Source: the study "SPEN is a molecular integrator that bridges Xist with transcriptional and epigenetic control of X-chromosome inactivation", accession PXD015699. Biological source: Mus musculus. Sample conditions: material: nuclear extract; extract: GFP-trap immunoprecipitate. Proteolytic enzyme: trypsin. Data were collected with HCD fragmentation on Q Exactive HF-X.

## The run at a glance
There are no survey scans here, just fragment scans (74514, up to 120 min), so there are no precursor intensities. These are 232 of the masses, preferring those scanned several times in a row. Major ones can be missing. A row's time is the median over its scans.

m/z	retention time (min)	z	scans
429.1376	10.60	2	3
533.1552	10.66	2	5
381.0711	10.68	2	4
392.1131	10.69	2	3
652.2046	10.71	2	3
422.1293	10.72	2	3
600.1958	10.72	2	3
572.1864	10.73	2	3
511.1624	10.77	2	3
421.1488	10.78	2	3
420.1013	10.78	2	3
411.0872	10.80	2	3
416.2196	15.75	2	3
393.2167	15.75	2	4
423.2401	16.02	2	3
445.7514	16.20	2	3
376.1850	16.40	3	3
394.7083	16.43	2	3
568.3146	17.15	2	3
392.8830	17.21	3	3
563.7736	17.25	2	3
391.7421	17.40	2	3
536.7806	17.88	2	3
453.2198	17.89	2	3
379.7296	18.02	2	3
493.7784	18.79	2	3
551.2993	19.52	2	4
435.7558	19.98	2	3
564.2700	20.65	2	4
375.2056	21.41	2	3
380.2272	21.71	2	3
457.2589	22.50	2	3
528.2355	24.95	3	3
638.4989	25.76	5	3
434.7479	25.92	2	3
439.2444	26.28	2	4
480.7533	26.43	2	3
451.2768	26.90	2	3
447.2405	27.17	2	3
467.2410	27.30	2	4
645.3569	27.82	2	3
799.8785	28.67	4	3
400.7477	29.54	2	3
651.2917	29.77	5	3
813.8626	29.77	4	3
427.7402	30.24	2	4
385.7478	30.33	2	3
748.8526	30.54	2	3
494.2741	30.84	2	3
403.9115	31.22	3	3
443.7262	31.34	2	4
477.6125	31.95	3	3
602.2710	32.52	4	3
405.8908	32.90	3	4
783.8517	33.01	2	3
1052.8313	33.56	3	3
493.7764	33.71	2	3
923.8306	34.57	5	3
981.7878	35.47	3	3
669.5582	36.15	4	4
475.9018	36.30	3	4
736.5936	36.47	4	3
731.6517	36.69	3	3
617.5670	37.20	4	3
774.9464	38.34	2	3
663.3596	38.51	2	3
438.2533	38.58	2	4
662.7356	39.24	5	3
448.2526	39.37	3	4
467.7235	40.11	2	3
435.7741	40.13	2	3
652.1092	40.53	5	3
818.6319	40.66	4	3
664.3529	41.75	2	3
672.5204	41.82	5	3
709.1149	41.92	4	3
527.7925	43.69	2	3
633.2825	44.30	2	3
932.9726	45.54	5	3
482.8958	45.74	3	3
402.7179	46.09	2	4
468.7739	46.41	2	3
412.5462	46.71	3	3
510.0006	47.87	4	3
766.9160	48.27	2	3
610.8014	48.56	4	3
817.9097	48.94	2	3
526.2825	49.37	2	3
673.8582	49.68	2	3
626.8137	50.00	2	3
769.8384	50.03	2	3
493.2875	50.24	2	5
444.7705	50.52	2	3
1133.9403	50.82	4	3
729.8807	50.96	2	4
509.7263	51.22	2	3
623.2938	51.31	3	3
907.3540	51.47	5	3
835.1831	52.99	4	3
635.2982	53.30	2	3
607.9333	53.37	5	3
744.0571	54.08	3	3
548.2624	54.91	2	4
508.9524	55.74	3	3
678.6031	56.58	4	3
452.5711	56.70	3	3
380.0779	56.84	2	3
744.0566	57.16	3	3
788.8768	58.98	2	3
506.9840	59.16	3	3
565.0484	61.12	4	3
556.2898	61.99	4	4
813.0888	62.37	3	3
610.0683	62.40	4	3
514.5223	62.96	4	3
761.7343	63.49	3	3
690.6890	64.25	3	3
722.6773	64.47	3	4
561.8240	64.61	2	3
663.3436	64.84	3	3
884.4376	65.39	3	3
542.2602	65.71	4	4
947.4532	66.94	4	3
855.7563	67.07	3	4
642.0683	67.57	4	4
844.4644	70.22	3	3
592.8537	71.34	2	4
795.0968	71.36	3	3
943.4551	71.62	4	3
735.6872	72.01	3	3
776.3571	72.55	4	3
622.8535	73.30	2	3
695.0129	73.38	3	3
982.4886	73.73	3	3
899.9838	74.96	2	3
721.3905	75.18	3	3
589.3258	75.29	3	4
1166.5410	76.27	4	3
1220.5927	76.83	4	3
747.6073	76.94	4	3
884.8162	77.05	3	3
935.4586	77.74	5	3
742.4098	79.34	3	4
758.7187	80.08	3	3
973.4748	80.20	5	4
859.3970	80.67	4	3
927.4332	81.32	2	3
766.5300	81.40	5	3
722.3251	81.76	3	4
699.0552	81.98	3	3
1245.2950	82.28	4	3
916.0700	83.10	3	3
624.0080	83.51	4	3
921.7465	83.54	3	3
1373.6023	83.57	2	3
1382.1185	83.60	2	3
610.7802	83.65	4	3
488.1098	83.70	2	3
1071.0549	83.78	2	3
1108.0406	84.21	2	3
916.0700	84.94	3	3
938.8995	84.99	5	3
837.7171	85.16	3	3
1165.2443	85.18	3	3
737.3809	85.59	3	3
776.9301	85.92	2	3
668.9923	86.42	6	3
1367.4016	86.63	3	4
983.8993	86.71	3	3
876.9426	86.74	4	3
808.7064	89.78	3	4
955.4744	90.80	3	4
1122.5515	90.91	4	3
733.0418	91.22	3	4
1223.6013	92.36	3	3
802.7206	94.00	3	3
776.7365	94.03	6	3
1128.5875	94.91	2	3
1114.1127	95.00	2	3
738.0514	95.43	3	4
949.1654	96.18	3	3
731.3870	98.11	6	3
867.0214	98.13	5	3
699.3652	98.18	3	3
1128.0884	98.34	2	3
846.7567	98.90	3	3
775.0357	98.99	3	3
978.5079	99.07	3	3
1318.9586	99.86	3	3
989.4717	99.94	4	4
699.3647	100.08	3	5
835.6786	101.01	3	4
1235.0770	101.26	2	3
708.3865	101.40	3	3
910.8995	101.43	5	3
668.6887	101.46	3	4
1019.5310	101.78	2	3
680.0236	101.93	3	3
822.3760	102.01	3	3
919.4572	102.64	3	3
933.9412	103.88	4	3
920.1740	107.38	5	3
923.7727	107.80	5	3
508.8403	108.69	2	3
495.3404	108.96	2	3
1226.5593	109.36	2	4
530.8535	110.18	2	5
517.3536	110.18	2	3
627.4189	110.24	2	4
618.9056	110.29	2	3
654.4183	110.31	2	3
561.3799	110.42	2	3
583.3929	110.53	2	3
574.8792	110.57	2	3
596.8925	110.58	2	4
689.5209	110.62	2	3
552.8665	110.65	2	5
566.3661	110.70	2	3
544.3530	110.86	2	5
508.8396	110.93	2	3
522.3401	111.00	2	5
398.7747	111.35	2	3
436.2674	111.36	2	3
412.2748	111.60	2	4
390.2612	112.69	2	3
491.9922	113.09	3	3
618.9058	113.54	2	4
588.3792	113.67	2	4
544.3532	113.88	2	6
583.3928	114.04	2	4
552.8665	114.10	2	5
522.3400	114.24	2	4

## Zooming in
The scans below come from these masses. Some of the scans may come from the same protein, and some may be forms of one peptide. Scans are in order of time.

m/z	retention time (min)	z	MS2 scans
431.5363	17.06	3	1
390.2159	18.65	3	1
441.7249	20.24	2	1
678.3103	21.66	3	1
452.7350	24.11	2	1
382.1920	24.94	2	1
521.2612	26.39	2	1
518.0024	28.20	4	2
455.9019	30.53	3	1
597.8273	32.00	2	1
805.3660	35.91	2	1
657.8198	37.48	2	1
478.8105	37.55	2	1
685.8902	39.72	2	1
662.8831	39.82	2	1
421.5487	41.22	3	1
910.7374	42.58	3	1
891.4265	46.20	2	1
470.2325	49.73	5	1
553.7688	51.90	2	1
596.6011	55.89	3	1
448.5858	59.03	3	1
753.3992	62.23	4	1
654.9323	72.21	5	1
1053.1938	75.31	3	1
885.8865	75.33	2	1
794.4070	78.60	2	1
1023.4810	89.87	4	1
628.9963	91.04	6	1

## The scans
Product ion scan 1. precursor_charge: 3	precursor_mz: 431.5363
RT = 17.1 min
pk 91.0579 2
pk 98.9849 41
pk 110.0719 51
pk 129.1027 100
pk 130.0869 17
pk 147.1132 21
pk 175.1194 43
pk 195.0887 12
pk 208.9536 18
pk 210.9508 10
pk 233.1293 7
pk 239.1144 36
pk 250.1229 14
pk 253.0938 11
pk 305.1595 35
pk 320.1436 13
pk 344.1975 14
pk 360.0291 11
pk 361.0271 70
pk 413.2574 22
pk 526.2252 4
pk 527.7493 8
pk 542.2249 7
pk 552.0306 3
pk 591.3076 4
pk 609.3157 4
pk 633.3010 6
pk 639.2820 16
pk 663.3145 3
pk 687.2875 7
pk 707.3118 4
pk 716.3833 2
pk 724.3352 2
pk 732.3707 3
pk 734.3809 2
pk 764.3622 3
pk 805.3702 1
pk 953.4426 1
Proposed peptide: THTGEKPYECK 0.99
Source protein: Predicted gene, 17655 (Gm17655, A0A1B0GT13) (or a close relative)
Identified fragments:
* 110.0719 = imm. H
* 129.1027 = y1-H2O+
* 130.0869 = y1-NH3+
* 147.1132 = y1+
* 239.1144 = b2+
* 250.1229 = y2+
* 320.1436 = y5++
* 526.2252 = b5+
* 527.7493 = y9++
* 542.2249 = y4+
* 639.2820 = y5+
* 953.4426 = y8+

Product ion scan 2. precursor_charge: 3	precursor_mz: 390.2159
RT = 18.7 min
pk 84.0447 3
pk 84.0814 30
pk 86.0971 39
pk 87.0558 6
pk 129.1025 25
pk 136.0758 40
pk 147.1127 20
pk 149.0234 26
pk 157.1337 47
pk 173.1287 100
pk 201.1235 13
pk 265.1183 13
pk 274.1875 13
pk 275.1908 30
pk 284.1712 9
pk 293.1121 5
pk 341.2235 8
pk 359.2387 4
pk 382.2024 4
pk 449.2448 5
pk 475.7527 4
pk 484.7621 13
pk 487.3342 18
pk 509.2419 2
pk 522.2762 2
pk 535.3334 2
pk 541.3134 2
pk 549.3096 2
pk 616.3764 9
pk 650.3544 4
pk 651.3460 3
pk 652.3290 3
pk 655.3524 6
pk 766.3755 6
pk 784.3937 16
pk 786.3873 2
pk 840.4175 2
Proposed peptide: SIAIENKEHK 0.99
Source protein: Zinc finger protein 281 (Znf281, Q99LI5)
Identified fragments:
* 84.0447 = imm. E-H2O
* 84.0814 = imm. K-NH3
* 86.0971 = imm. L/I
* 87.0558 = imm. N
* 129.1025 = y1-H2O+
* 147.1127 = y1+
* 173.1287 = a2+
* 201.1235 = b2+
* 284.1712 = y2+
* 449.2448 = y7++
* 475.7527 = y8-H2O++
* 484.7621 = y8++
* 541.3134 = y4+
* 655.3524 = y5+
* 784.3937 = y6+

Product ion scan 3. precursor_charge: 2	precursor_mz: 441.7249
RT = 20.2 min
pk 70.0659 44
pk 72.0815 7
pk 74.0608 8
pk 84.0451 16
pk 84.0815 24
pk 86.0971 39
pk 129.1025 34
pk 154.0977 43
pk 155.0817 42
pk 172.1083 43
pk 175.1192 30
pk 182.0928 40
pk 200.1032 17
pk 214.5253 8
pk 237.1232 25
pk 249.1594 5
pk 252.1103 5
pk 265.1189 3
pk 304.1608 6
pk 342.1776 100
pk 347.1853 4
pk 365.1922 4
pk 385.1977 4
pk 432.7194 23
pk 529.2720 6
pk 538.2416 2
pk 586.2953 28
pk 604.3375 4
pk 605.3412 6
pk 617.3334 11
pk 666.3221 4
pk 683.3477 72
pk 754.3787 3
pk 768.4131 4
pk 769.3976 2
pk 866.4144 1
Proposed peptide: unidentified

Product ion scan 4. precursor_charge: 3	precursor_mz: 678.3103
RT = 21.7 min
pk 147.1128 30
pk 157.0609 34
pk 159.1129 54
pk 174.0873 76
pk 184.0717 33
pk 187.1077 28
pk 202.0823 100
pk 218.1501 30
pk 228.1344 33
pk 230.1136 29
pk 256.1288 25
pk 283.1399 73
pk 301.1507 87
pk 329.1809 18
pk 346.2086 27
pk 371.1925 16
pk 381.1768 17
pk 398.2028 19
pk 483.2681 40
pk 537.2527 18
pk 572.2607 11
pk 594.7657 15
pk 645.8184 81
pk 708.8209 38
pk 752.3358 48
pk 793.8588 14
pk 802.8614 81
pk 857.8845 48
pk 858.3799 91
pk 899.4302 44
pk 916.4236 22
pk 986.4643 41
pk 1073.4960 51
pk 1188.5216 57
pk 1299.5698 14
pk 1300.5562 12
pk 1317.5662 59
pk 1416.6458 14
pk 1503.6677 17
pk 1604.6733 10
Proposed peptide: NSVQTSVEDSSSNSQHQAK 0.99
Source protein: Probable ATP-dependent RNA helicase DDX20 (Ddx20, Q9JJY4)
Identified fragments:
* 147.1128 = y1+
* 159.1129 = int(SV-CO)
* 174.0873 = a2+
* 184.0717 = b2-H2O+
* 187.1077 = int(SV)
* 202.0823 = b2+
* 218.1501 = y2+
* 228.1344 = int(VQ)
* 230.1136 = int(QT)
* 283.1399 = b3-H2O+
* 301.1507 = b3+
* 329.1809 = y3-NH3+
* 346.2086 = y3+
* 483.2681 = y4+
* 537.2527 = y10++
* 594.7657 = y11++
* 708.8209 = y13++
* 752.3358 = y14++
* 793.8588 = y15-H2O++
* 802.8614 = y15++
* 857.8845 = y16-H2O++
* 858.3799 = y16-NH3++
* 899.4302 = y8+
* 916.4236 = y17++
* 986.4643 = y9+
* 1073.4960 = y10+
* 1188.5216 = y11+
* 1317.5662 = y12+
* 1416.6458 = y13+
* 1503.6677 = y14+

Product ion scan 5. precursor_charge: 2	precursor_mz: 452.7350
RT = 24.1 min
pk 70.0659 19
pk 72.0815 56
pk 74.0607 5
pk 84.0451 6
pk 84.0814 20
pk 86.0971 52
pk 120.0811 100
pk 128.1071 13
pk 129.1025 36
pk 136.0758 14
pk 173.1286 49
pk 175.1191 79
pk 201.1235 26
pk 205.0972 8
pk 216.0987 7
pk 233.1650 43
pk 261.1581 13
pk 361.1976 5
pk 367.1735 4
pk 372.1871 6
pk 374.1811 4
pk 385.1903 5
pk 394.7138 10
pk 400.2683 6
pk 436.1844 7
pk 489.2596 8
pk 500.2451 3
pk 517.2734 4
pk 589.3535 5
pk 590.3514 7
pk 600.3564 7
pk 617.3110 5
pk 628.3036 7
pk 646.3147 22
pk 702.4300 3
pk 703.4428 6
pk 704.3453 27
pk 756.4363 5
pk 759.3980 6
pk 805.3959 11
Proposed peptide: VTSQQWR 0.99
Source protein: Testis-expressed protein 10 (Tex10, Q3URQ0)
Identified fragments:
* 72.0815 = imm. V
* 74.0607 = imm. T
* 84.0451 = imm. Q-NH3
* 173.1286 = a2+
* 175.1191 = y1+
* 201.1235 = b2+
* 361.1976 = y2+
* 489.2596 = y3+
* 617.3110 = y4+
* 704.3453 = y5+
* 805.3959 = y6+

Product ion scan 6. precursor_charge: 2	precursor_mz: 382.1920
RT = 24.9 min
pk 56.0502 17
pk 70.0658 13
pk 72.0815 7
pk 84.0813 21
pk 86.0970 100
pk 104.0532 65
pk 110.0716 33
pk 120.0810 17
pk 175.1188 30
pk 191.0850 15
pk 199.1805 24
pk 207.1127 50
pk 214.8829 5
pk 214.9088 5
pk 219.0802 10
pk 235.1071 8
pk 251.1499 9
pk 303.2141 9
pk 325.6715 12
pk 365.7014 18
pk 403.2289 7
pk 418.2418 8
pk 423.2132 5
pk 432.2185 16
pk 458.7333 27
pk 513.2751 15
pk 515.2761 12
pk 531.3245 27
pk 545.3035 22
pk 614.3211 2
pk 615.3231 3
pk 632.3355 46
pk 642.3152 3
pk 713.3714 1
Proposed peptide: no confident match

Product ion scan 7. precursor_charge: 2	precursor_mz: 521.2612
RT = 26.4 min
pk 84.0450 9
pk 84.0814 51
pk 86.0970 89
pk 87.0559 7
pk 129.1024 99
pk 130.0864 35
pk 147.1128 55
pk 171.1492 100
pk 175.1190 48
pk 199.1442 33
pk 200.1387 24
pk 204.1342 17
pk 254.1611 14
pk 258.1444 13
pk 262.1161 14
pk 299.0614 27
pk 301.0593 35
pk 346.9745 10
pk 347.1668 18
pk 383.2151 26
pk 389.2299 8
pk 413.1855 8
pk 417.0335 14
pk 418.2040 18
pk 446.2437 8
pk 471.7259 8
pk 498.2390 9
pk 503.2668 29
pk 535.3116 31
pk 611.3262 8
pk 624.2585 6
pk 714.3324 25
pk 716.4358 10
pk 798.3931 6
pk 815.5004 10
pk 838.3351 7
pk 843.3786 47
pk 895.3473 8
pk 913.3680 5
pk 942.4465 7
Proposed peptide: VVECLDHAR 0.99
Source protein: Dual specificity protein kinase CLK3 (Clk3, O35492)
Identified fragments:
* 84.0450 = imm. E-H2O
* 86.0970 = imm. L/I
* 171.1492 = a2+
* 175.1190 = y1+
* 199.1442 = b2+
* 383.2151 = y3+
* 413.1855 = b4-H2O+
* 471.7259 = y8++
* 498.2390 = y4+
* 611.3262 = y5+
* 714.3324 = y6+
* 843.3786 = y7+
* 942.4465 = y8+

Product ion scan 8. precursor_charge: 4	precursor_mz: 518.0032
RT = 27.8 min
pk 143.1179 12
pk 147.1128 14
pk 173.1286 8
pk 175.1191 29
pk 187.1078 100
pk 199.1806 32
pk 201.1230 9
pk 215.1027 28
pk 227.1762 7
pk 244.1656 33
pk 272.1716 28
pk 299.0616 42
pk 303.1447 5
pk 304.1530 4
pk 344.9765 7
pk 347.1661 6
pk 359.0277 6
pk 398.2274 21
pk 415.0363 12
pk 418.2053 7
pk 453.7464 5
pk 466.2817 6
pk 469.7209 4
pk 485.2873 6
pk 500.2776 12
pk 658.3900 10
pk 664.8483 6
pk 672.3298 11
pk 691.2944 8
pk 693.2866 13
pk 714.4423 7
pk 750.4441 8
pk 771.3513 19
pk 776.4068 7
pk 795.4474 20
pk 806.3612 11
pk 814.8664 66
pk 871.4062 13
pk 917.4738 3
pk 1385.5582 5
Proposed peptide: DVLLSSGSRTDEHGNQEPK 0.99
Source protein: Zinc finger protein 281 (Znf281, Q99LI5)
Identified fragments:
* 147.1128 = y1+
* 173.1286 = int(LS-CO)
* 187.1078 = y3++
* 199.1806 = int(LL-CO)
* 201.1230 = int(LS)
* 215.1027 = b2+
* 227.1762 = int(LL)
* 244.1656 = y2+
* 469.7209 = y8++
* 672.3298 = y6+
* 771.3513 = y14++
* 806.3612 = y15-NH3++
* 814.8664 = y15++
* 871.4062 = y16++

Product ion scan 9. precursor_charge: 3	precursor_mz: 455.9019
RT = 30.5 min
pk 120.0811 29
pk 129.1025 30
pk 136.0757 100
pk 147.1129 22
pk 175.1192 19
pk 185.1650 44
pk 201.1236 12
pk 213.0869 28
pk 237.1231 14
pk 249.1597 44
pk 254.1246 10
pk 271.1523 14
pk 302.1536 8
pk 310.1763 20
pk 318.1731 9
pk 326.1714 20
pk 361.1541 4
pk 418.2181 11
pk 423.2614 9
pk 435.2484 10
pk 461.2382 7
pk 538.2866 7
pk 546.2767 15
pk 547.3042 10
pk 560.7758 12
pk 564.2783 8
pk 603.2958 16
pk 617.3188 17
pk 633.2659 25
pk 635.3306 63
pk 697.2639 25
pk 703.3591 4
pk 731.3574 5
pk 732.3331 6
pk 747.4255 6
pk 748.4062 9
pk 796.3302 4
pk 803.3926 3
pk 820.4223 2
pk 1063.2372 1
Proposed peptide: NRFQGQPDIYK 0.99
Source protein: Paired amphipathic helix protein Sin3a (Sin3a, Q60520)
Identified fragments:
* 120.0811 = imm. F
* 129.1025 = y1-H2O+
* 136.0757 = imm. Y
* 147.1129 = y1+
* 213.0869 = int(PD)
* 254.1246 = b2-NH3+
* 271.1523 = b2+
* 302.1536 = b5++
* 310.1763 = y2+
* 318.1731 = y5++
* 326.1714 = int(PDI)
* 418.2181 = b3+
* 423.2614 = y3+
* 538.2866 = y4+
* 546.2767 = b4+
* 603.2958 = b5+
* 635.3306 = y5+
* 703.3591 = a6+
* 731.3574 = b6+
* 803.3926 = y7-NH3+
* 820.4223 = y7+

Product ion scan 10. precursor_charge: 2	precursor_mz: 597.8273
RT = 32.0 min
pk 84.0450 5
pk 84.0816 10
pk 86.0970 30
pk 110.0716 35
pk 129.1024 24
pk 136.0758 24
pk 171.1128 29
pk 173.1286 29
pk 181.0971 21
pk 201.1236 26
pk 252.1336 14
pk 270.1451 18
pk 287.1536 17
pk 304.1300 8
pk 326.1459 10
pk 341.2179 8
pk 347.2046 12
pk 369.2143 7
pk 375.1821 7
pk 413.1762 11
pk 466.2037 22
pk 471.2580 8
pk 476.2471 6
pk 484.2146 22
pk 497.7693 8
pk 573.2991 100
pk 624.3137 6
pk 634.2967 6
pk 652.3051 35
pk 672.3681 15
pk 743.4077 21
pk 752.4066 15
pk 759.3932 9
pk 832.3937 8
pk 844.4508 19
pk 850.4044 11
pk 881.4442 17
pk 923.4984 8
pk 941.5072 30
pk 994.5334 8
Proposed peptide: SLLESAYQRK 0.90
Source protein: Paired amphipathic helix protein Sin3a (Sin3a, Q60520)
Identified fragments:
* 84.0450 = imm. E-H2O
* 84.0816 = imm. K-NH3
* 86.0970 = imm. L/I
* 129.1024 = y1-H2O+
* 136.0758 = imm. Y
* 173.1286 = a2+
* 201.1236 = b2+
* 497.7693 = y8++
* 752.4066 = y6+
* 881.4442 = y7+
* 994.5334 = y8+
Likely co-fragmented peptide: STHSAPAPTPTAVPEATR, 3+, precursor 597.64. Ions: b3+ 326.1459, y3+ 347.2046, b4+ 413.1762, y4+ 476.2471, b5+ 484.2146, y5+ 573.2991, b7+ 652.3051, y6+ 672.3681, y7+ 743.4077, y8+ 844.4508, b9+ 850.4044, y9+ 941.5072

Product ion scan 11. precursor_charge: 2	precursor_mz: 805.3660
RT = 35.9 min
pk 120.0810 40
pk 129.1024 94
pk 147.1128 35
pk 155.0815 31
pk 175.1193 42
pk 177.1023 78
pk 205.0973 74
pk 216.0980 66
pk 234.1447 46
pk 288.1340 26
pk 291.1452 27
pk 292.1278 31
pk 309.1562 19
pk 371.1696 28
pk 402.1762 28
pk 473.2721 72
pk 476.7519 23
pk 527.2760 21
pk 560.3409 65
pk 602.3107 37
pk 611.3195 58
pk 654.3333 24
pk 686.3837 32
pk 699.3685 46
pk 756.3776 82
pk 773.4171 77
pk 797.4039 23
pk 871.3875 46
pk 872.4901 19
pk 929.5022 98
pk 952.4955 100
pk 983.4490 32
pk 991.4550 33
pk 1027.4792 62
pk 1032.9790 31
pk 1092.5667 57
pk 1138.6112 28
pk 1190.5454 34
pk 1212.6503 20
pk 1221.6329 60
Proposed peptide: GFSQYGVSGS(+79.97)PTKSK 0.98
Source protein: GATOR2 complex protein MIOS (Mios, Q8VE19)
Identified fragments:
* 120.0810 = imm. F
* 129.1024 = y1-H2O+
* 147.1128 = y1+
* 177.1023 = a2+
* 205.0973 = b2+
* 216.0980 = int(SQ)
* 234.1447 = y2+
* 292.1278 = b3+
* 402.1762 = b4-H2O+
* 560.3409 = y5+
* 654.3333 = y13-H3PO4++
* 686.3837 = y7-H3PO4+
* 756.3776 = precursor-H3PO4++
* 773.4171 = y8-H3PO4+
* 871.3875 = y8+
* 872.4901 = y9-H3PO4+
* 929.5022 = y10-H3PO4+
* 1027.4792 = y10+
* 1092.5667 = y11-H3PO4+
* 1190.5454 = y11+

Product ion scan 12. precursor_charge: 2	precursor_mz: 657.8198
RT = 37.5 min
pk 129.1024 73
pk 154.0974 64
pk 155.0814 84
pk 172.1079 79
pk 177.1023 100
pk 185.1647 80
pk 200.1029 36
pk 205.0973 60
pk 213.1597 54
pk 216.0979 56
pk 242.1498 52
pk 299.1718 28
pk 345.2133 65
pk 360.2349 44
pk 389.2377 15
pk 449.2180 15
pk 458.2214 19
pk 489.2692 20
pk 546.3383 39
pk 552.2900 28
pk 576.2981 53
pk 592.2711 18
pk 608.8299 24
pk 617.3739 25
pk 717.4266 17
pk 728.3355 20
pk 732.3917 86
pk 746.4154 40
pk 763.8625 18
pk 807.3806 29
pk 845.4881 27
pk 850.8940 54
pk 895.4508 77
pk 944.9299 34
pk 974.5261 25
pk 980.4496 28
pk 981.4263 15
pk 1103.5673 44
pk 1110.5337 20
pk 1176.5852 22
Compared with scan 11, this peptide measures about 295.09 Da lighter. The peaks in common include that scan's b2+. Shifted by that mass: scan 11's y8+ to 576.2981 (y6+ here), y10+ to 732.3917 (y8+ here), y11+ to 895.4508 (y9+ here).
Proposed peptide: GFSQYGVSGSPTK 0.99
Source protein: GATOR2 complex protein MIOS (Mios, Q8VE19)
Identified fragments:
* 129.1024 = y1-H2O+
* 177.1023 = a2+
* 205.0973 = b2+
* 345.2133 = y3+
* 489.2692 = y5+
* 576.2981 = y6+
* 732.3917 = y8+
* 895.4508 = y9+
* 1110.5337 = y11+
Likely co-fragmented peptide: VLEEVESLNRK, 2+, precursor 658.36. Ions: b2+ 213.1597, y5+ 617.3739, y6+ 746.4154, y7+ 845.4881, y8+ 974.5261, y9+ 1103.5673

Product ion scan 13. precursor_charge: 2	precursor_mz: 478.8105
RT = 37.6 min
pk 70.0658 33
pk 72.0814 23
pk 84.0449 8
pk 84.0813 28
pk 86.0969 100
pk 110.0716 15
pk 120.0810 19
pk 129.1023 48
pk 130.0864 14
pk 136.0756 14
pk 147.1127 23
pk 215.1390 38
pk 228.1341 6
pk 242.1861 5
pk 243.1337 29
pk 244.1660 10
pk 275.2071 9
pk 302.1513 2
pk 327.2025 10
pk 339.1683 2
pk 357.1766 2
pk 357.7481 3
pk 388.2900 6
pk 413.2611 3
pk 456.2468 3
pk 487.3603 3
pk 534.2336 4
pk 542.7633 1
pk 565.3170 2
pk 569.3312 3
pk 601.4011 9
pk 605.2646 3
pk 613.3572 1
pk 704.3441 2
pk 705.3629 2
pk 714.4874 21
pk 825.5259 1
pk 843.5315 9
Proposed peptide: LEINVLKK 0.99
Source protein: Dual specificity protein kinase CLK3 (Clk3, O35492)
Identified fragments:
* 72.0814 = imm. V
* 84.0449 = imm. E-H2O
* 84.0813 = imm. K-NH3
* 86.0969 = imm. L/I
* 129.1023 = y1-H2O+
* 130.0864 = y1-NH3+
* 147.1127 = y1+
* 215.1390 = a2+
* 228.1341 = int(IN)
* 242.1861 = int(LK)
* 243.1337 = b2+
* 275.2071 = y2+
* 327.2025 = int(INV)
* 339.1683 = int(EIN-H2O)
* 357.1766 = int(EIN)
* 357.7481 = y6++
* 388.2900 = y3+
* 413.2611 = y7-H2O++
* 456.2468 = int(EINV)
* 487.3603 = y4+
* 569.3312 = b5+
* 601.4011 = y5+
* 714.4874 = y6+
* 825.5259 = y7-H2O+
* 843.5315 = y7+

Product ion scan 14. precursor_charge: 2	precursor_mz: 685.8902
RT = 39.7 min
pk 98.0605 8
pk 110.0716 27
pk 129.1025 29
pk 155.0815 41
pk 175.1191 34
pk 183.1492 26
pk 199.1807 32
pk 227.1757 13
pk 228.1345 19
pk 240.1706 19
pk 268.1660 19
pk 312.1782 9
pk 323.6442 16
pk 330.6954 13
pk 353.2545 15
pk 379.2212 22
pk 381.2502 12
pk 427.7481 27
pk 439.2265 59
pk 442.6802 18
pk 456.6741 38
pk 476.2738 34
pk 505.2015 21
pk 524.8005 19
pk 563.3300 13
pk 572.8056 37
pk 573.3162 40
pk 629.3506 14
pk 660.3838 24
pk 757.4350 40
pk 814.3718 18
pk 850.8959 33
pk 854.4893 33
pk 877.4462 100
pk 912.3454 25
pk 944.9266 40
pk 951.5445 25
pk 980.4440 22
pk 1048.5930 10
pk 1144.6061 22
Proposed peptide: ILGPIPSHMIHR 0.99
Source protein: Dual specificity protein kinase CLK3 (Clk3, O35492)
Identified fragments:
* 110.0716 = imm. H
* 175.1191 = y1+
* 199.1807 = a2+
* 227.1757 = b2+
* 268.1660 = int(LGP)
* 312.1782 = y2+
* 353.2545 = a4+
* 381.2502 = b4+
* 439.2265 = y7++
* 572.8056 = y10++
* 629.3506 = y11++
* 877.4462 = y7+
* 1144.6061 = y10+

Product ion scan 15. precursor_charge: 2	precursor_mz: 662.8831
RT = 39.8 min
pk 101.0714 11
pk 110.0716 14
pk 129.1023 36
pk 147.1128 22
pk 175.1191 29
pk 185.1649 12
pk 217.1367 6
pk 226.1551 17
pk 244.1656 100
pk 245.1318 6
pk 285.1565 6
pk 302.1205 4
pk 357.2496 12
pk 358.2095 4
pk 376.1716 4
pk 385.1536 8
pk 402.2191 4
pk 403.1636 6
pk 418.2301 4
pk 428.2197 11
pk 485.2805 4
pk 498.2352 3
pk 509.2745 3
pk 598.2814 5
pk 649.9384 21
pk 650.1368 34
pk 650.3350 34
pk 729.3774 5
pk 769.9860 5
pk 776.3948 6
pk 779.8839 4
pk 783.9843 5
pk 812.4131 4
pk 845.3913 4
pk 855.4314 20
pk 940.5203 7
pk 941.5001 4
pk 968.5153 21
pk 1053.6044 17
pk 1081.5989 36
Proposed peptide: RAEALEQGILPK 0.90
Source protein: Cyclin-dependent kinase 7 (Cdk7, Q03147)
Identified fragments:
* 101.0714 = imm. Q
* 129.1023 = y1-H2O+
* 147.1128 = y1+
* 226.1551 = y2-H2O+
* 244.1656 = y2+
* 357.2496 = y3+
* 855.4314 = b8+
* 940.5203 = a9+
* 968.5153 = b9+
* 1053.6044 = a10+
* 1081.5989 = b10+

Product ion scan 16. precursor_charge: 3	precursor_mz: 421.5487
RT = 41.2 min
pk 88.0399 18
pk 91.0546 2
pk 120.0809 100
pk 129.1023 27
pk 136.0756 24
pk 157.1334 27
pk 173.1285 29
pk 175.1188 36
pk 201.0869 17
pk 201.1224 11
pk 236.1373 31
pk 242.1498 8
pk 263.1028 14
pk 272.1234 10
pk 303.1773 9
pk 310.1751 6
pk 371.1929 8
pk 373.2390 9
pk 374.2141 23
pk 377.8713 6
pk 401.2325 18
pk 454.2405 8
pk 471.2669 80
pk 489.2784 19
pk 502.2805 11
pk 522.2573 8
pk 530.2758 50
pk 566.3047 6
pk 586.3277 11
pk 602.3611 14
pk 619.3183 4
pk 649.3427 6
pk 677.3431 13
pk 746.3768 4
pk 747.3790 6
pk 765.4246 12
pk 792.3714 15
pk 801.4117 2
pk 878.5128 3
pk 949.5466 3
Proposed peptide: RMLEFDPAQR 0.99
Source protein: Dual specificity protein kinase CLK3 (Clk3, O35492)
Identified fragments:
* 88.0399 = imm. D
* 120.0809 = imm. F
* 175.1188 = y1+
* 201.1224 = b3++
* 236.1373 = y4++
* 263.1028 = int(FD)
* 303.1773 = y2+
* 373.2390 = a3+
* 374.2141 = y3+
* 401.2325 = b3+
* 454.2405 = y4-NH3+
* 471.2669 = y4+
* 502.2805 = a4+
* 530.2758 = b4+
* 677.3431 = b5+
* 792.3714 = b6+

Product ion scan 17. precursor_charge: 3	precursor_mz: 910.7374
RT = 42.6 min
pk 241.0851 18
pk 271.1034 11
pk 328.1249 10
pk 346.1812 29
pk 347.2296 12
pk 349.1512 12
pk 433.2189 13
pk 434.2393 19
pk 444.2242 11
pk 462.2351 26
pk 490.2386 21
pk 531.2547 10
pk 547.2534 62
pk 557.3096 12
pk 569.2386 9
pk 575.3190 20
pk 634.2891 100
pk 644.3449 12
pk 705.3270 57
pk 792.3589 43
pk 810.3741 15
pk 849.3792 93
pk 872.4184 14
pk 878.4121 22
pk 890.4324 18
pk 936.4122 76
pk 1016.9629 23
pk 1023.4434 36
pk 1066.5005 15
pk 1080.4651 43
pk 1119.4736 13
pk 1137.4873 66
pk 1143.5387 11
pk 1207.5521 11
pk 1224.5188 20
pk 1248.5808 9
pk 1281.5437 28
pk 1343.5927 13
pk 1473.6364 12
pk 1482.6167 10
Proposed peptide: IGSGFLSGGGGPSSSGGSGSGGSSGSASGGSGGGR 0.99
Source protein: Zinc finger protein 281 (Znf281, Q99LI5)
Identified fragments:
* 346.1812 = y4+
* 349.1512 = int(GSGF)
* 433.2189 = y5+
* 434.2393 = a5+
* 444.2242 = b5-H2O+
* 462.2351 = b5+
* 490.2386 = y6+
* 547.2534 = y7+
* 557.3096 = b6-H2O+
* 575.3190 = b6+
* 634.2891 = y8+
* 644.3449 = b7-H2O+
* 705.3270 = y9+
* 792.3589 = y10+
* 849.3792 = y11+
* 872.4184 = b11-H2O+
* 890.4324 = b11+
* 936.4122 = y12+
* 1023.4434 = y13+
* 1080.4651 = y14+
* 1119.4736 = y15-H2O+
* 1137.4873 = y15+
* 1143.5387 = b14-H2O+
* 1224.5188 = y16+
* 1248.5808 = b15+
* 1281.5437 = y17+
* 1482.6167 = y20+

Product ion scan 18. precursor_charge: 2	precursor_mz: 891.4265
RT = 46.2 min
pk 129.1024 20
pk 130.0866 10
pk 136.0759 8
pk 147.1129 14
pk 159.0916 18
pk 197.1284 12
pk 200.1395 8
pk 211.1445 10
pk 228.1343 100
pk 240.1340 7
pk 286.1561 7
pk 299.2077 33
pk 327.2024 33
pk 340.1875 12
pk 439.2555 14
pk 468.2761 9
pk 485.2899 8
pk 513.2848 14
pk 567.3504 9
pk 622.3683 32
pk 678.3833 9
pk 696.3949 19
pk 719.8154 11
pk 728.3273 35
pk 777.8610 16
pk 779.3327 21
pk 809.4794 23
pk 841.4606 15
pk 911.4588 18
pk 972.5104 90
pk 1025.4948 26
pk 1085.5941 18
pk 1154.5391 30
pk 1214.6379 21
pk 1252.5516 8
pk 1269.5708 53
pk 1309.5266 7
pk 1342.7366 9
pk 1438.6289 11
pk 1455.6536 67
Proposed peptide: GGLVWDENSSDGRYVK 0.99
Source protein: Dual specificity protein kinase CLK3 (Clk3, O35492)
Identified fragments:
* 129.1024 = y1-H2O+
* 130.0866 = y1-NH3+
* 136.0759 = imm. Y
* 147.1129 = y1+
* 159.0916 = imm. W
* 200.1395 = a3+
* 228.1343 = b3+
* 286.1561 = int(VW)
* 299.2077 = a4+
* 327.2024 = b4+
* 485.2899 = a5+
* 513.2848 = b5+
* 622.3683 = y5+
* 719.8154 = y12-NH3++
* 728.3273 = y12++
* 777.8610 = y13++
* 911.4588 = y8+
* 1025.4948 = y9+
* 1154.5391 = y10+
* 1252.5516 = y11-NH3+
* 1269.5708 = y11+
* 1438.6289 = y12-NH3+
* 1455.6536 = y12+

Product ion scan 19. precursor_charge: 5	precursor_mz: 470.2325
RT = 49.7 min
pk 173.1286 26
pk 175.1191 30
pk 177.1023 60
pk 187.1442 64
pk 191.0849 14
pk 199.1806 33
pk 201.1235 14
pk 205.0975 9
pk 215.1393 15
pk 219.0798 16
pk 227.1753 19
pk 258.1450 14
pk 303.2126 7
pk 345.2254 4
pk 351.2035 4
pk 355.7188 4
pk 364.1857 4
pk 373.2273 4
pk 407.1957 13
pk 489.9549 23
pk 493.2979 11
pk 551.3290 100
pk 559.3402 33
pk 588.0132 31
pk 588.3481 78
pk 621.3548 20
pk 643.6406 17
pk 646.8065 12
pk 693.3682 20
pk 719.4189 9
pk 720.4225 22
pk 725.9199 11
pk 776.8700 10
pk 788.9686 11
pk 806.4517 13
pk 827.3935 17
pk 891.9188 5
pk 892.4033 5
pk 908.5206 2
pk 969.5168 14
Proposed peptide: GFTLFQTHENREHLVMMEK 0.90
Source protein: Dual specificity protein kinase CLK3 (Clk3, O35492)
Identified fragments:
* 177.1023 = a2+
* 205.0975 = b2+
* 258.1450 = y2-H2O+
* 407.1957 = y3+
* 643.6406 = y15+++
* 776.8700 = y12++
* 827.3935 = y13++

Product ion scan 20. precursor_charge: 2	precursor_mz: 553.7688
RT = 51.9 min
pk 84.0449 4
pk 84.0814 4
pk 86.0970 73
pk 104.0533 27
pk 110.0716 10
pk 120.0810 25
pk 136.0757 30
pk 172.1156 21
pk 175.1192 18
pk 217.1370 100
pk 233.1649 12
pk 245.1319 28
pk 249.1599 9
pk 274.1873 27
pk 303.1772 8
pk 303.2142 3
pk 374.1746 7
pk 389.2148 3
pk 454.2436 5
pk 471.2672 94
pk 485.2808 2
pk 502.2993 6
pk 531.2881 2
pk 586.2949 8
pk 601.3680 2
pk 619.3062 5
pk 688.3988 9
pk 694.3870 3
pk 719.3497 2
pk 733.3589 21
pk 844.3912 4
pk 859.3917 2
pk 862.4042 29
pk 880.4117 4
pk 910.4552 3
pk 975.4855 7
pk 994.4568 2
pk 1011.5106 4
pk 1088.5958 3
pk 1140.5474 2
Relative to scan 16, the neutral mass is about 156.10 Da lighter. Shared peaks include scan 16's y1+, y2+ and y4+. Moved by the same mass: that scan's b3+ to 245.1319 (b2+ here), b4+ to 374.1746 (b3+ here).
Proposed peptide: MLEFDPAQR 0.99
Source protein: Dual specificity protein kinase CLK3 (Clk3, O35492)
Identified fragments:
* 84.0449 = imm. E-H2O
* 86.0970 = imm. L/I
* 104.0533 = imm. M
* 120.0810 = imm. F
* 175.1192 = y1+
* 217.1370 = a2+
* 245.1319 = b2+
* 303.1772 = y2+
* 374.1746 = b3+
* 454.2436 = y4-NH3+
* 471.2672 = y4+
* 586.2949 = y5+
* 733.3589 = y6+
* 844.3912 = y7-H2O+
* 862.4042 = y7+
* 975.4855 = y8+

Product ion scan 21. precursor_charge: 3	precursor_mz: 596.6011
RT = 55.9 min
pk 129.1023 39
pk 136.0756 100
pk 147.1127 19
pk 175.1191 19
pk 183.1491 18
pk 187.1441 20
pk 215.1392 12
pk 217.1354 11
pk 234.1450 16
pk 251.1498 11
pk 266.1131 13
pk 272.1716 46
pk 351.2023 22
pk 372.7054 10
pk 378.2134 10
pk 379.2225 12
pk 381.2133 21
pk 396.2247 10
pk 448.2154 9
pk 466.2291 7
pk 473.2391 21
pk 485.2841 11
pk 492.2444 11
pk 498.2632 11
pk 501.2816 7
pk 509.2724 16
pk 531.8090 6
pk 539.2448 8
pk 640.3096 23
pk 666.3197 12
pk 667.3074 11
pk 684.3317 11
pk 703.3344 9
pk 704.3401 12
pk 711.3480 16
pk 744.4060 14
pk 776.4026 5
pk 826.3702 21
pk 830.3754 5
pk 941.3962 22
Proposed peptide: QGPISSNYDDAMQFSK 0.99
Source protein: Zinc finger protein 281 (Znf281, Q99LI5)
Identified fragments:
* 129.1023 = y1-H2O+
* 136.0756 = imm. Y
* 147.1127 = y1+
* 234.1450 = y2+
* 266.1131 = b3-NH3+
* 378.2134 = b4-H2O+
* 381.2133 = y3+
* 396.2247 = b4+
* 466.2291 = b5-NH3+
* 492.2444 = y4-NH3+
* 509.2724 = y4+
* 640.3096 = y5+
* 666.3197 = b7-H2O+
* 667.3074 = b7-NH3+
* 684.3317 = b7+
* 711.3480 = y6+
* 826.3702 = y7+
* 830.3754 = y15++
* 941.3962 = y8+

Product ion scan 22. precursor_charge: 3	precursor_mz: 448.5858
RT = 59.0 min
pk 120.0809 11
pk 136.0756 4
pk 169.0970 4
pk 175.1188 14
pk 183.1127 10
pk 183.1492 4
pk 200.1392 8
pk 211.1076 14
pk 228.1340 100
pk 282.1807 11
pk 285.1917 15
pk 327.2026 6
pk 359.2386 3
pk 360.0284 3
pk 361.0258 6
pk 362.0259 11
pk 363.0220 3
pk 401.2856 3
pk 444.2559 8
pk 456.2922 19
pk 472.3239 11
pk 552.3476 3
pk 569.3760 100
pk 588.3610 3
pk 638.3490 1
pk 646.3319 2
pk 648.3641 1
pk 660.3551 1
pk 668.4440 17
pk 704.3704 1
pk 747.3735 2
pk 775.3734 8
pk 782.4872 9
Proposed peptide: DFRVQELPLAR 0.99
Source protein: Nuclear transcription factor Y subunit gamma (Nfyc, P70353)
Identified fragments:
* 120.0809 = imm. F
* 175.1188 = y1+
* 282.1807 = int(PLA)
* 285.1917 = y5++
* 359.2386 = y3+
* 456.2922 = y4+
* 552.3476 = y5-NH3+
* 569.3760 = y5+
* 646.3319 = b5+
* 747.3735 = a6+
* 775.3734 = b6+
Likely co-fragmented peptide: LNVPAILR, 2+, precursor 448.29. Ions: b2+ 228.1340, b3+ 327.2026, y3+ 401.2856, y4+ 472.3239, y6+ 668.4440, y7+ 782.4872

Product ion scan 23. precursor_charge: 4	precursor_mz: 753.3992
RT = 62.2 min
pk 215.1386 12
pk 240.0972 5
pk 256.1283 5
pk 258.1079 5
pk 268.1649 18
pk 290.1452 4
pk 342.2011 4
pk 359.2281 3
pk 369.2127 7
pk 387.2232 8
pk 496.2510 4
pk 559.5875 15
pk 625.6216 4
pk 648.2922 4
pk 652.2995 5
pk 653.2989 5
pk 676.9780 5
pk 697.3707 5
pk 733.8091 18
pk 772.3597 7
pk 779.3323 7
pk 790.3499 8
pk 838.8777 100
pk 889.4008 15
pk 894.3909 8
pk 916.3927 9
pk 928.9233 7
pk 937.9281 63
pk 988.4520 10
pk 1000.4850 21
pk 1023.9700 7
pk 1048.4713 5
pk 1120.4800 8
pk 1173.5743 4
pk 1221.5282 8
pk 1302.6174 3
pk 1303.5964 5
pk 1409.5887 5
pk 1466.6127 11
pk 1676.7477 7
Proposed peptide: unknown

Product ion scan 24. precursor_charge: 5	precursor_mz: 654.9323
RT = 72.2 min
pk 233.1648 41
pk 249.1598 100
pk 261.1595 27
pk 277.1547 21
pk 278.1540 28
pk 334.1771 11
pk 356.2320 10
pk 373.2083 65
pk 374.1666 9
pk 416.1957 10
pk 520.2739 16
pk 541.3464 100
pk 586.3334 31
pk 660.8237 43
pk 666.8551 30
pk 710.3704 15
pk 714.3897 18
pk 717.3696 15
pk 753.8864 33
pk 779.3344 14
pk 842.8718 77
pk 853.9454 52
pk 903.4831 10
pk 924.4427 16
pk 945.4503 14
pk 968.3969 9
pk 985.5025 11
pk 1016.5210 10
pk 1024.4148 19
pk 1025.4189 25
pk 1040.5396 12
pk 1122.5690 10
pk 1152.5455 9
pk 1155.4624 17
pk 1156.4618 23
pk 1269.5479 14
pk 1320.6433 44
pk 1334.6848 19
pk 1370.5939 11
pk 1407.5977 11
Proposed peptide: STNAGFTLGHGFQFVSLSSPLHNHTLFPEK 0.90
Source protein: Zinc finger protein 281 (Znf281, Q99LI5)
Identified fragments:
* 334.1771 = int(FVS)
* 373.2083 = y3+
* 374.1666 = b4+
* 520.2739 = y4+
* 666.8551 = y11++
* 710.3704 = y12++
* 753.8864 = y13++
* 853.9454 = y15++
* 903.4831 = y16++
* 985.5025 = y8+
* 1122.5690 = y9+

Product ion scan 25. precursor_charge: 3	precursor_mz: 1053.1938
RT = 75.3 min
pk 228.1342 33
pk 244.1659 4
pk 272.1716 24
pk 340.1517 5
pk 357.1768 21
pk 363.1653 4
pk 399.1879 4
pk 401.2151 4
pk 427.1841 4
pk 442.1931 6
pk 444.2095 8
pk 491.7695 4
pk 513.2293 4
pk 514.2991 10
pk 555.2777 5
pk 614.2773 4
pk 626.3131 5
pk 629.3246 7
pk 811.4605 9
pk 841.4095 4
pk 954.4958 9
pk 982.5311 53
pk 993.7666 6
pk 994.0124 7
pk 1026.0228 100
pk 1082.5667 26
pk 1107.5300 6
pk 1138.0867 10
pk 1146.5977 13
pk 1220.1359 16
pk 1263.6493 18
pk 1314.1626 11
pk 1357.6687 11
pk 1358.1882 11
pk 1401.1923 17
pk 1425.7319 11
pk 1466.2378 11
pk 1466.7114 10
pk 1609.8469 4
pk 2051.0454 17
Proposed peptide: NLESSTSFQIPSQELASQIDPQKDIEPR 0.99
Source protein: Zinc finger protein 281 (Znf281, Q99LI5)
Identified fragments:
* 228.1342 = b2+
* 272.1716 = y2+
* 340.1517 = b3-NH3+
* 357.1768 = b3+
* 363.1653 = int(SFQ)
* 401.2151 = y3+
* 427.1841 = b4-NH3+
* 442.1931 = int(PSQE)
* 444.2095 = b4+
* 491.7695 = y8++
* 513.2293 = b5-H2O+
* 514.2991 = y4+
* 555.2777 = int(PSQEL)
* 614.2773 = b6-H2O+
* 626.3131 = int(PSQELA)
* 629.3246 = y5+
* 982.5311 = y8+
* 1026.0228 = y18++
* 1082.5667 = y19++
* 1107.5300 = b10+
* 1138.0867 = y20-NH3++
* 1146.5977 = y20++
* 1220.1359 = y21++
* 1263.6493 = y22++
* 1314.1626 = y23++
* 1401.1923 = y25++
* 1425.7319 = y12+
* 1609.8469 = y14+
* 2051.0454 = y18+

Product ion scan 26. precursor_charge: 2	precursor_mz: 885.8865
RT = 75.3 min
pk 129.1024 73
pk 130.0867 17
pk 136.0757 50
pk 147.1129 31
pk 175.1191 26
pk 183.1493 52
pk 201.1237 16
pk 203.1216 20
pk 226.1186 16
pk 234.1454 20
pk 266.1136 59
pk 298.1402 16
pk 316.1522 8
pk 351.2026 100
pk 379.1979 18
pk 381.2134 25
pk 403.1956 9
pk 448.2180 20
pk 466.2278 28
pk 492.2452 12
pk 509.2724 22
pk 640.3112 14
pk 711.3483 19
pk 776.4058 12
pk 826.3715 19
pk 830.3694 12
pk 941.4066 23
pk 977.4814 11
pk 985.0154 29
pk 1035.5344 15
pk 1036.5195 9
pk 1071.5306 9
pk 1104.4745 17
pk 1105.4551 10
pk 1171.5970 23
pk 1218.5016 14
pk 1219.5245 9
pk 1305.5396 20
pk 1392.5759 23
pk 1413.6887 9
Compared with scan 21, the neutral mass is about 17.02 Da lighter. The peaks in common include that scan's y1+, y2+, y3+, y4+, y5+, y6+, y7+ and y8+. Shifted by that mass: that scan's b4+ to 379.1979.
Proposed peptide: (-17.03)-QGPISSNYDDAMQFSK 0.99
Source protein: Zinc finger protein 281 (Znf281, Q99LI5)
Identified fragments:
* 129.1024 = y1-H2O+
* 130.0867 = y1-NH3+
* 136.0757 = imm. Y
* 147.1129 = y1+
* 201.1237 = int(IS)
* 234.1454 = y2+
* 266.1136 = b3+
* 351.2026 = a4+
* 379.1979 = b4+
* 381.2134 = y3+
* 448.2180 = b5-H2O+
* 466.2278 = b5+
* 492.2452 = y4-NH3+
* 509.2724 = y4+
* 640.3112 = y5+
* 711.3483 = y6+
* 826.3715 = y7+
* 830.3694 = b8+
* 941.4066 = y8+
* 1104.4745 = y9+
* 1218.5016 = y10+
* 1305.5396 = y11+
* 1392.5759 = y12+

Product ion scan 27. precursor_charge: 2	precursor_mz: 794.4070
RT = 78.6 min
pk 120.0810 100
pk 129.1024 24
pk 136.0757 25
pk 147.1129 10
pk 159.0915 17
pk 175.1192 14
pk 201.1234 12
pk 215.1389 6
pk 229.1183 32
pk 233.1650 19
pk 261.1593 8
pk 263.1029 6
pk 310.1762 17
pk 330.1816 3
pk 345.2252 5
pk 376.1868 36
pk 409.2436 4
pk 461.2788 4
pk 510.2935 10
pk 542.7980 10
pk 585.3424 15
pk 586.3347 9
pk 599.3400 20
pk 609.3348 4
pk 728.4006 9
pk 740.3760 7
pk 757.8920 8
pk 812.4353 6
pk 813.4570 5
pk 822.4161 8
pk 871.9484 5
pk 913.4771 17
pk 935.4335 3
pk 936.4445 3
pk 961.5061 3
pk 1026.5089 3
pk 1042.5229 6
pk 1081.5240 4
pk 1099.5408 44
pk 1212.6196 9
Proposed peptide: LDFLGEGQFATVYK 0.99
Source protein: Cyclin-dependent kinase 7 (Cdk7, Q03147)
Identified fragments:
* 120.0810 = imm. F
* 129.1024 = y1-H2O+
* 136.0757 = imm. Y
* 147.1129 = y1+
* 201.1234 = a2+
* 229.1183 = b2+
* 233.1650 = int(FL-CO)
* 261.1593 = int(FL)
* 263.1029 = int(DF)
* 310.1762 = y2+
* 376.1868 = b3+
* 409.2436 = y3+
* 510.2935 = y4+
* 728.4006 = y6+
* 913.4771 = y8+
* 1042.5229 = y9+
* 1081.5240 = y10-H2O+
* 1099.5408 = y10+
* 1212.6196 = y11+

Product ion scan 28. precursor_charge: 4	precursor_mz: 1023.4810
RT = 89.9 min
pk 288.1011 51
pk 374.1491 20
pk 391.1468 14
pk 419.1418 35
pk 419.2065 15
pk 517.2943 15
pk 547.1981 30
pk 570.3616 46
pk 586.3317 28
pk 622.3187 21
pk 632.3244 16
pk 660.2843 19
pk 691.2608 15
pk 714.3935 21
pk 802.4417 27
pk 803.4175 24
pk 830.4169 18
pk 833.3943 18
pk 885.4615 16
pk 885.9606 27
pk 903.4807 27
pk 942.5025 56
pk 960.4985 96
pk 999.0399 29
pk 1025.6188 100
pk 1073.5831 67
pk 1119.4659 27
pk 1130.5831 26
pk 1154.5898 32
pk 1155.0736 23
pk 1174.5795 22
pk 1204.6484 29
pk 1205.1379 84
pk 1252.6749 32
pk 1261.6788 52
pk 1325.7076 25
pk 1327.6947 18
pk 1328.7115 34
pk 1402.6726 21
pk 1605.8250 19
Proposed peptide: TNESQMSNNINMQSYSVEMPTVSTSGSIIGTGIDELQK 0.60
Source protein: Zinc finger protein 281 (Znf281, Q99LI5), if the peptide is right
Identified fragments:
* 374.1491 = int(NMQ)
* 517.2943 = y4+
* 632.3244 = y5+
* 691.2608 = b6+
* 802.4417 = y7+
* 803.4175 = y16++
* 885.4615 = y8-H2O+
* 903.4807 = y8+
* 942.5025 = y9-H2O+
* 960.4985 = y9+
* 1073.5831 = y10+
* 1119.4659 = b10+
* 1605.8250 = y16+

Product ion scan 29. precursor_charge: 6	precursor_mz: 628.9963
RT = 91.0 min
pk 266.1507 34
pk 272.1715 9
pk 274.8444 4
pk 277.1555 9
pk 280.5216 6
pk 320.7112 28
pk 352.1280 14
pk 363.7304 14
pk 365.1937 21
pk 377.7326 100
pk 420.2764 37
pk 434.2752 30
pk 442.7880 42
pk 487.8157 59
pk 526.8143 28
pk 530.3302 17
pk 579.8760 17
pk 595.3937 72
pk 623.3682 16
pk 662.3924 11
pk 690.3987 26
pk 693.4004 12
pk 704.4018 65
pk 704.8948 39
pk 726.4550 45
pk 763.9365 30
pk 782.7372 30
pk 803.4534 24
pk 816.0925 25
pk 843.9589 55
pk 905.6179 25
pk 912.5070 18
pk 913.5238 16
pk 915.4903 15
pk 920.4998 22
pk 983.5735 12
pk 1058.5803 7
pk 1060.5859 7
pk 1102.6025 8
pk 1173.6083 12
Proposed peptide: VHQPSTLTFAELVDDYEHYIKEGLEKPVEIIR 0.60
Source protein: Probable ATP-dependent RNA helicase DDX20 (Ddx20, Q9JJY4), if the peptide is right
Identified fragments:
* 363.7304 = y6++
* 365.1937 = b3+
* 530.3302 = y4+
* 726.4550 = y6+
* 782.7372 = y19+++
* 912.5070 = y15++
* 983.5735 = y8+
* 1058.5803 = y17++
* 1173.6083 = y19++

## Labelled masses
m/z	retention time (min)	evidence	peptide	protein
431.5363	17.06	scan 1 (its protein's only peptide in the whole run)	THTGEKPYECK	Predicted gene, 17655 (A0A1B0GT13) (or a close relative) (rests on one peptide)
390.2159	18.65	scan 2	SIAIENKEHK	Znf281
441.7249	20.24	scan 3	not assigned	-
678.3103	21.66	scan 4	NSVQTSVEDSSSNSQHQAK	Ddx20
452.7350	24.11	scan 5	VTSQQWR	Tex10
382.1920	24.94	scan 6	not assigned	-
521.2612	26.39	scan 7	VVECLDHAR	Clk3
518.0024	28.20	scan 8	DVLLSSGSRTDEHGNQEPK	Znf281
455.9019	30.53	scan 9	NRFQGQPDIYK	Sin3a
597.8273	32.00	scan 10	SLLESAYQRK	Sin3a
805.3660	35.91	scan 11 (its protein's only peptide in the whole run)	GFSQYGVSGS(+79.97)PTKSK	Mios (rests on one peptide)
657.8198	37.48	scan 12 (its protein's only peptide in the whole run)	GFSQYGVSGSPTK	Mios (rests on one peptide)
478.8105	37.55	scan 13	LEINVLKK	Clk3
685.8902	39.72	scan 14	ILGPIPSHMIHR	Clk3
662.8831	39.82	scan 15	RAEALEQGILPK	Cdk7
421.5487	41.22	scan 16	RMLEFDPAQR	Clk3
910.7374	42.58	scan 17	IGSGFLSGGGGPSSSGGSGSGGSSGSASGGSGGGR	Znf281
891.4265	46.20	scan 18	GGLVWDENSSDGRYVK	Clk3
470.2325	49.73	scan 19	GFTLFQTHENREHLVMMEK	Clk3
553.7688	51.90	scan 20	MLEFDPAQR	Clk3
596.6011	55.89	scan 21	QGPISSNYDDAMQFSK	Znf281
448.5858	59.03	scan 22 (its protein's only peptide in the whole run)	DFRVQELPLAR	Nfyc (rests on one peptide)
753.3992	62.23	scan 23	not assigned	-
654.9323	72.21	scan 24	STNAGFTLGHGFQFVSLSSPLHNHTLFPEK	Znf281
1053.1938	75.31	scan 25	NLESSTSFQIPSQELASQIDPQKDIEPR	Znf281
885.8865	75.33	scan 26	(-17.03)-QGPISSNYDDAMQFSK	Znf281
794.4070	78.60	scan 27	LDFLGEGQFATVYK	Cdk7
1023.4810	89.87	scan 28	TNESQMSNNINMQSYSVEMPTVSTSGSIIGTGIDELQK (uncertain)	Znf281, if the peptide is right
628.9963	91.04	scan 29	VHQPSTLTFAELVDDYEHYIKEGLEKPVEIIR (uncertain)	Ddx20, if the peptide is right

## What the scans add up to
- Scans 2, 8, 17, 21, 24, 25 and 26: 6 peptides of Zinc finger protein 281 (Znf281, Q99LI5). These scans cover residues 3-37, 193-211, 407-416, 521-536, 676-705 and 794-821 of its 893 residues. Scan 28 may belong here too.
- Scans 7, 13, 14, 16, 18, 19 and 20: 7 peptides of Dual specificity protein kinase CLK3 (Clk3, O35492). These scans cover residues 170-178, 200-207, 370-400, 410-425 and 451-460 of its 490 residues.
- Scans 9 and 10: 2 peptides of Paired amphipathic helix protein Sin3a (Sin3a, Q60520). These scans cover residues 316-326 and 1045-1054 of its 1274 residues.
- Scans 11 and 12: 2 peptides of GATOR2 complex protein MIOS (Mios, Q8VE19). These scans cover residues 757-771 of its 875 residues.
- Scans 15 and 27: 2 peptides of Cyclin-dependent kinase 7 (Cdk7, Q03147). These scans cover residues 15-28 and 331-342 of its 346 residues.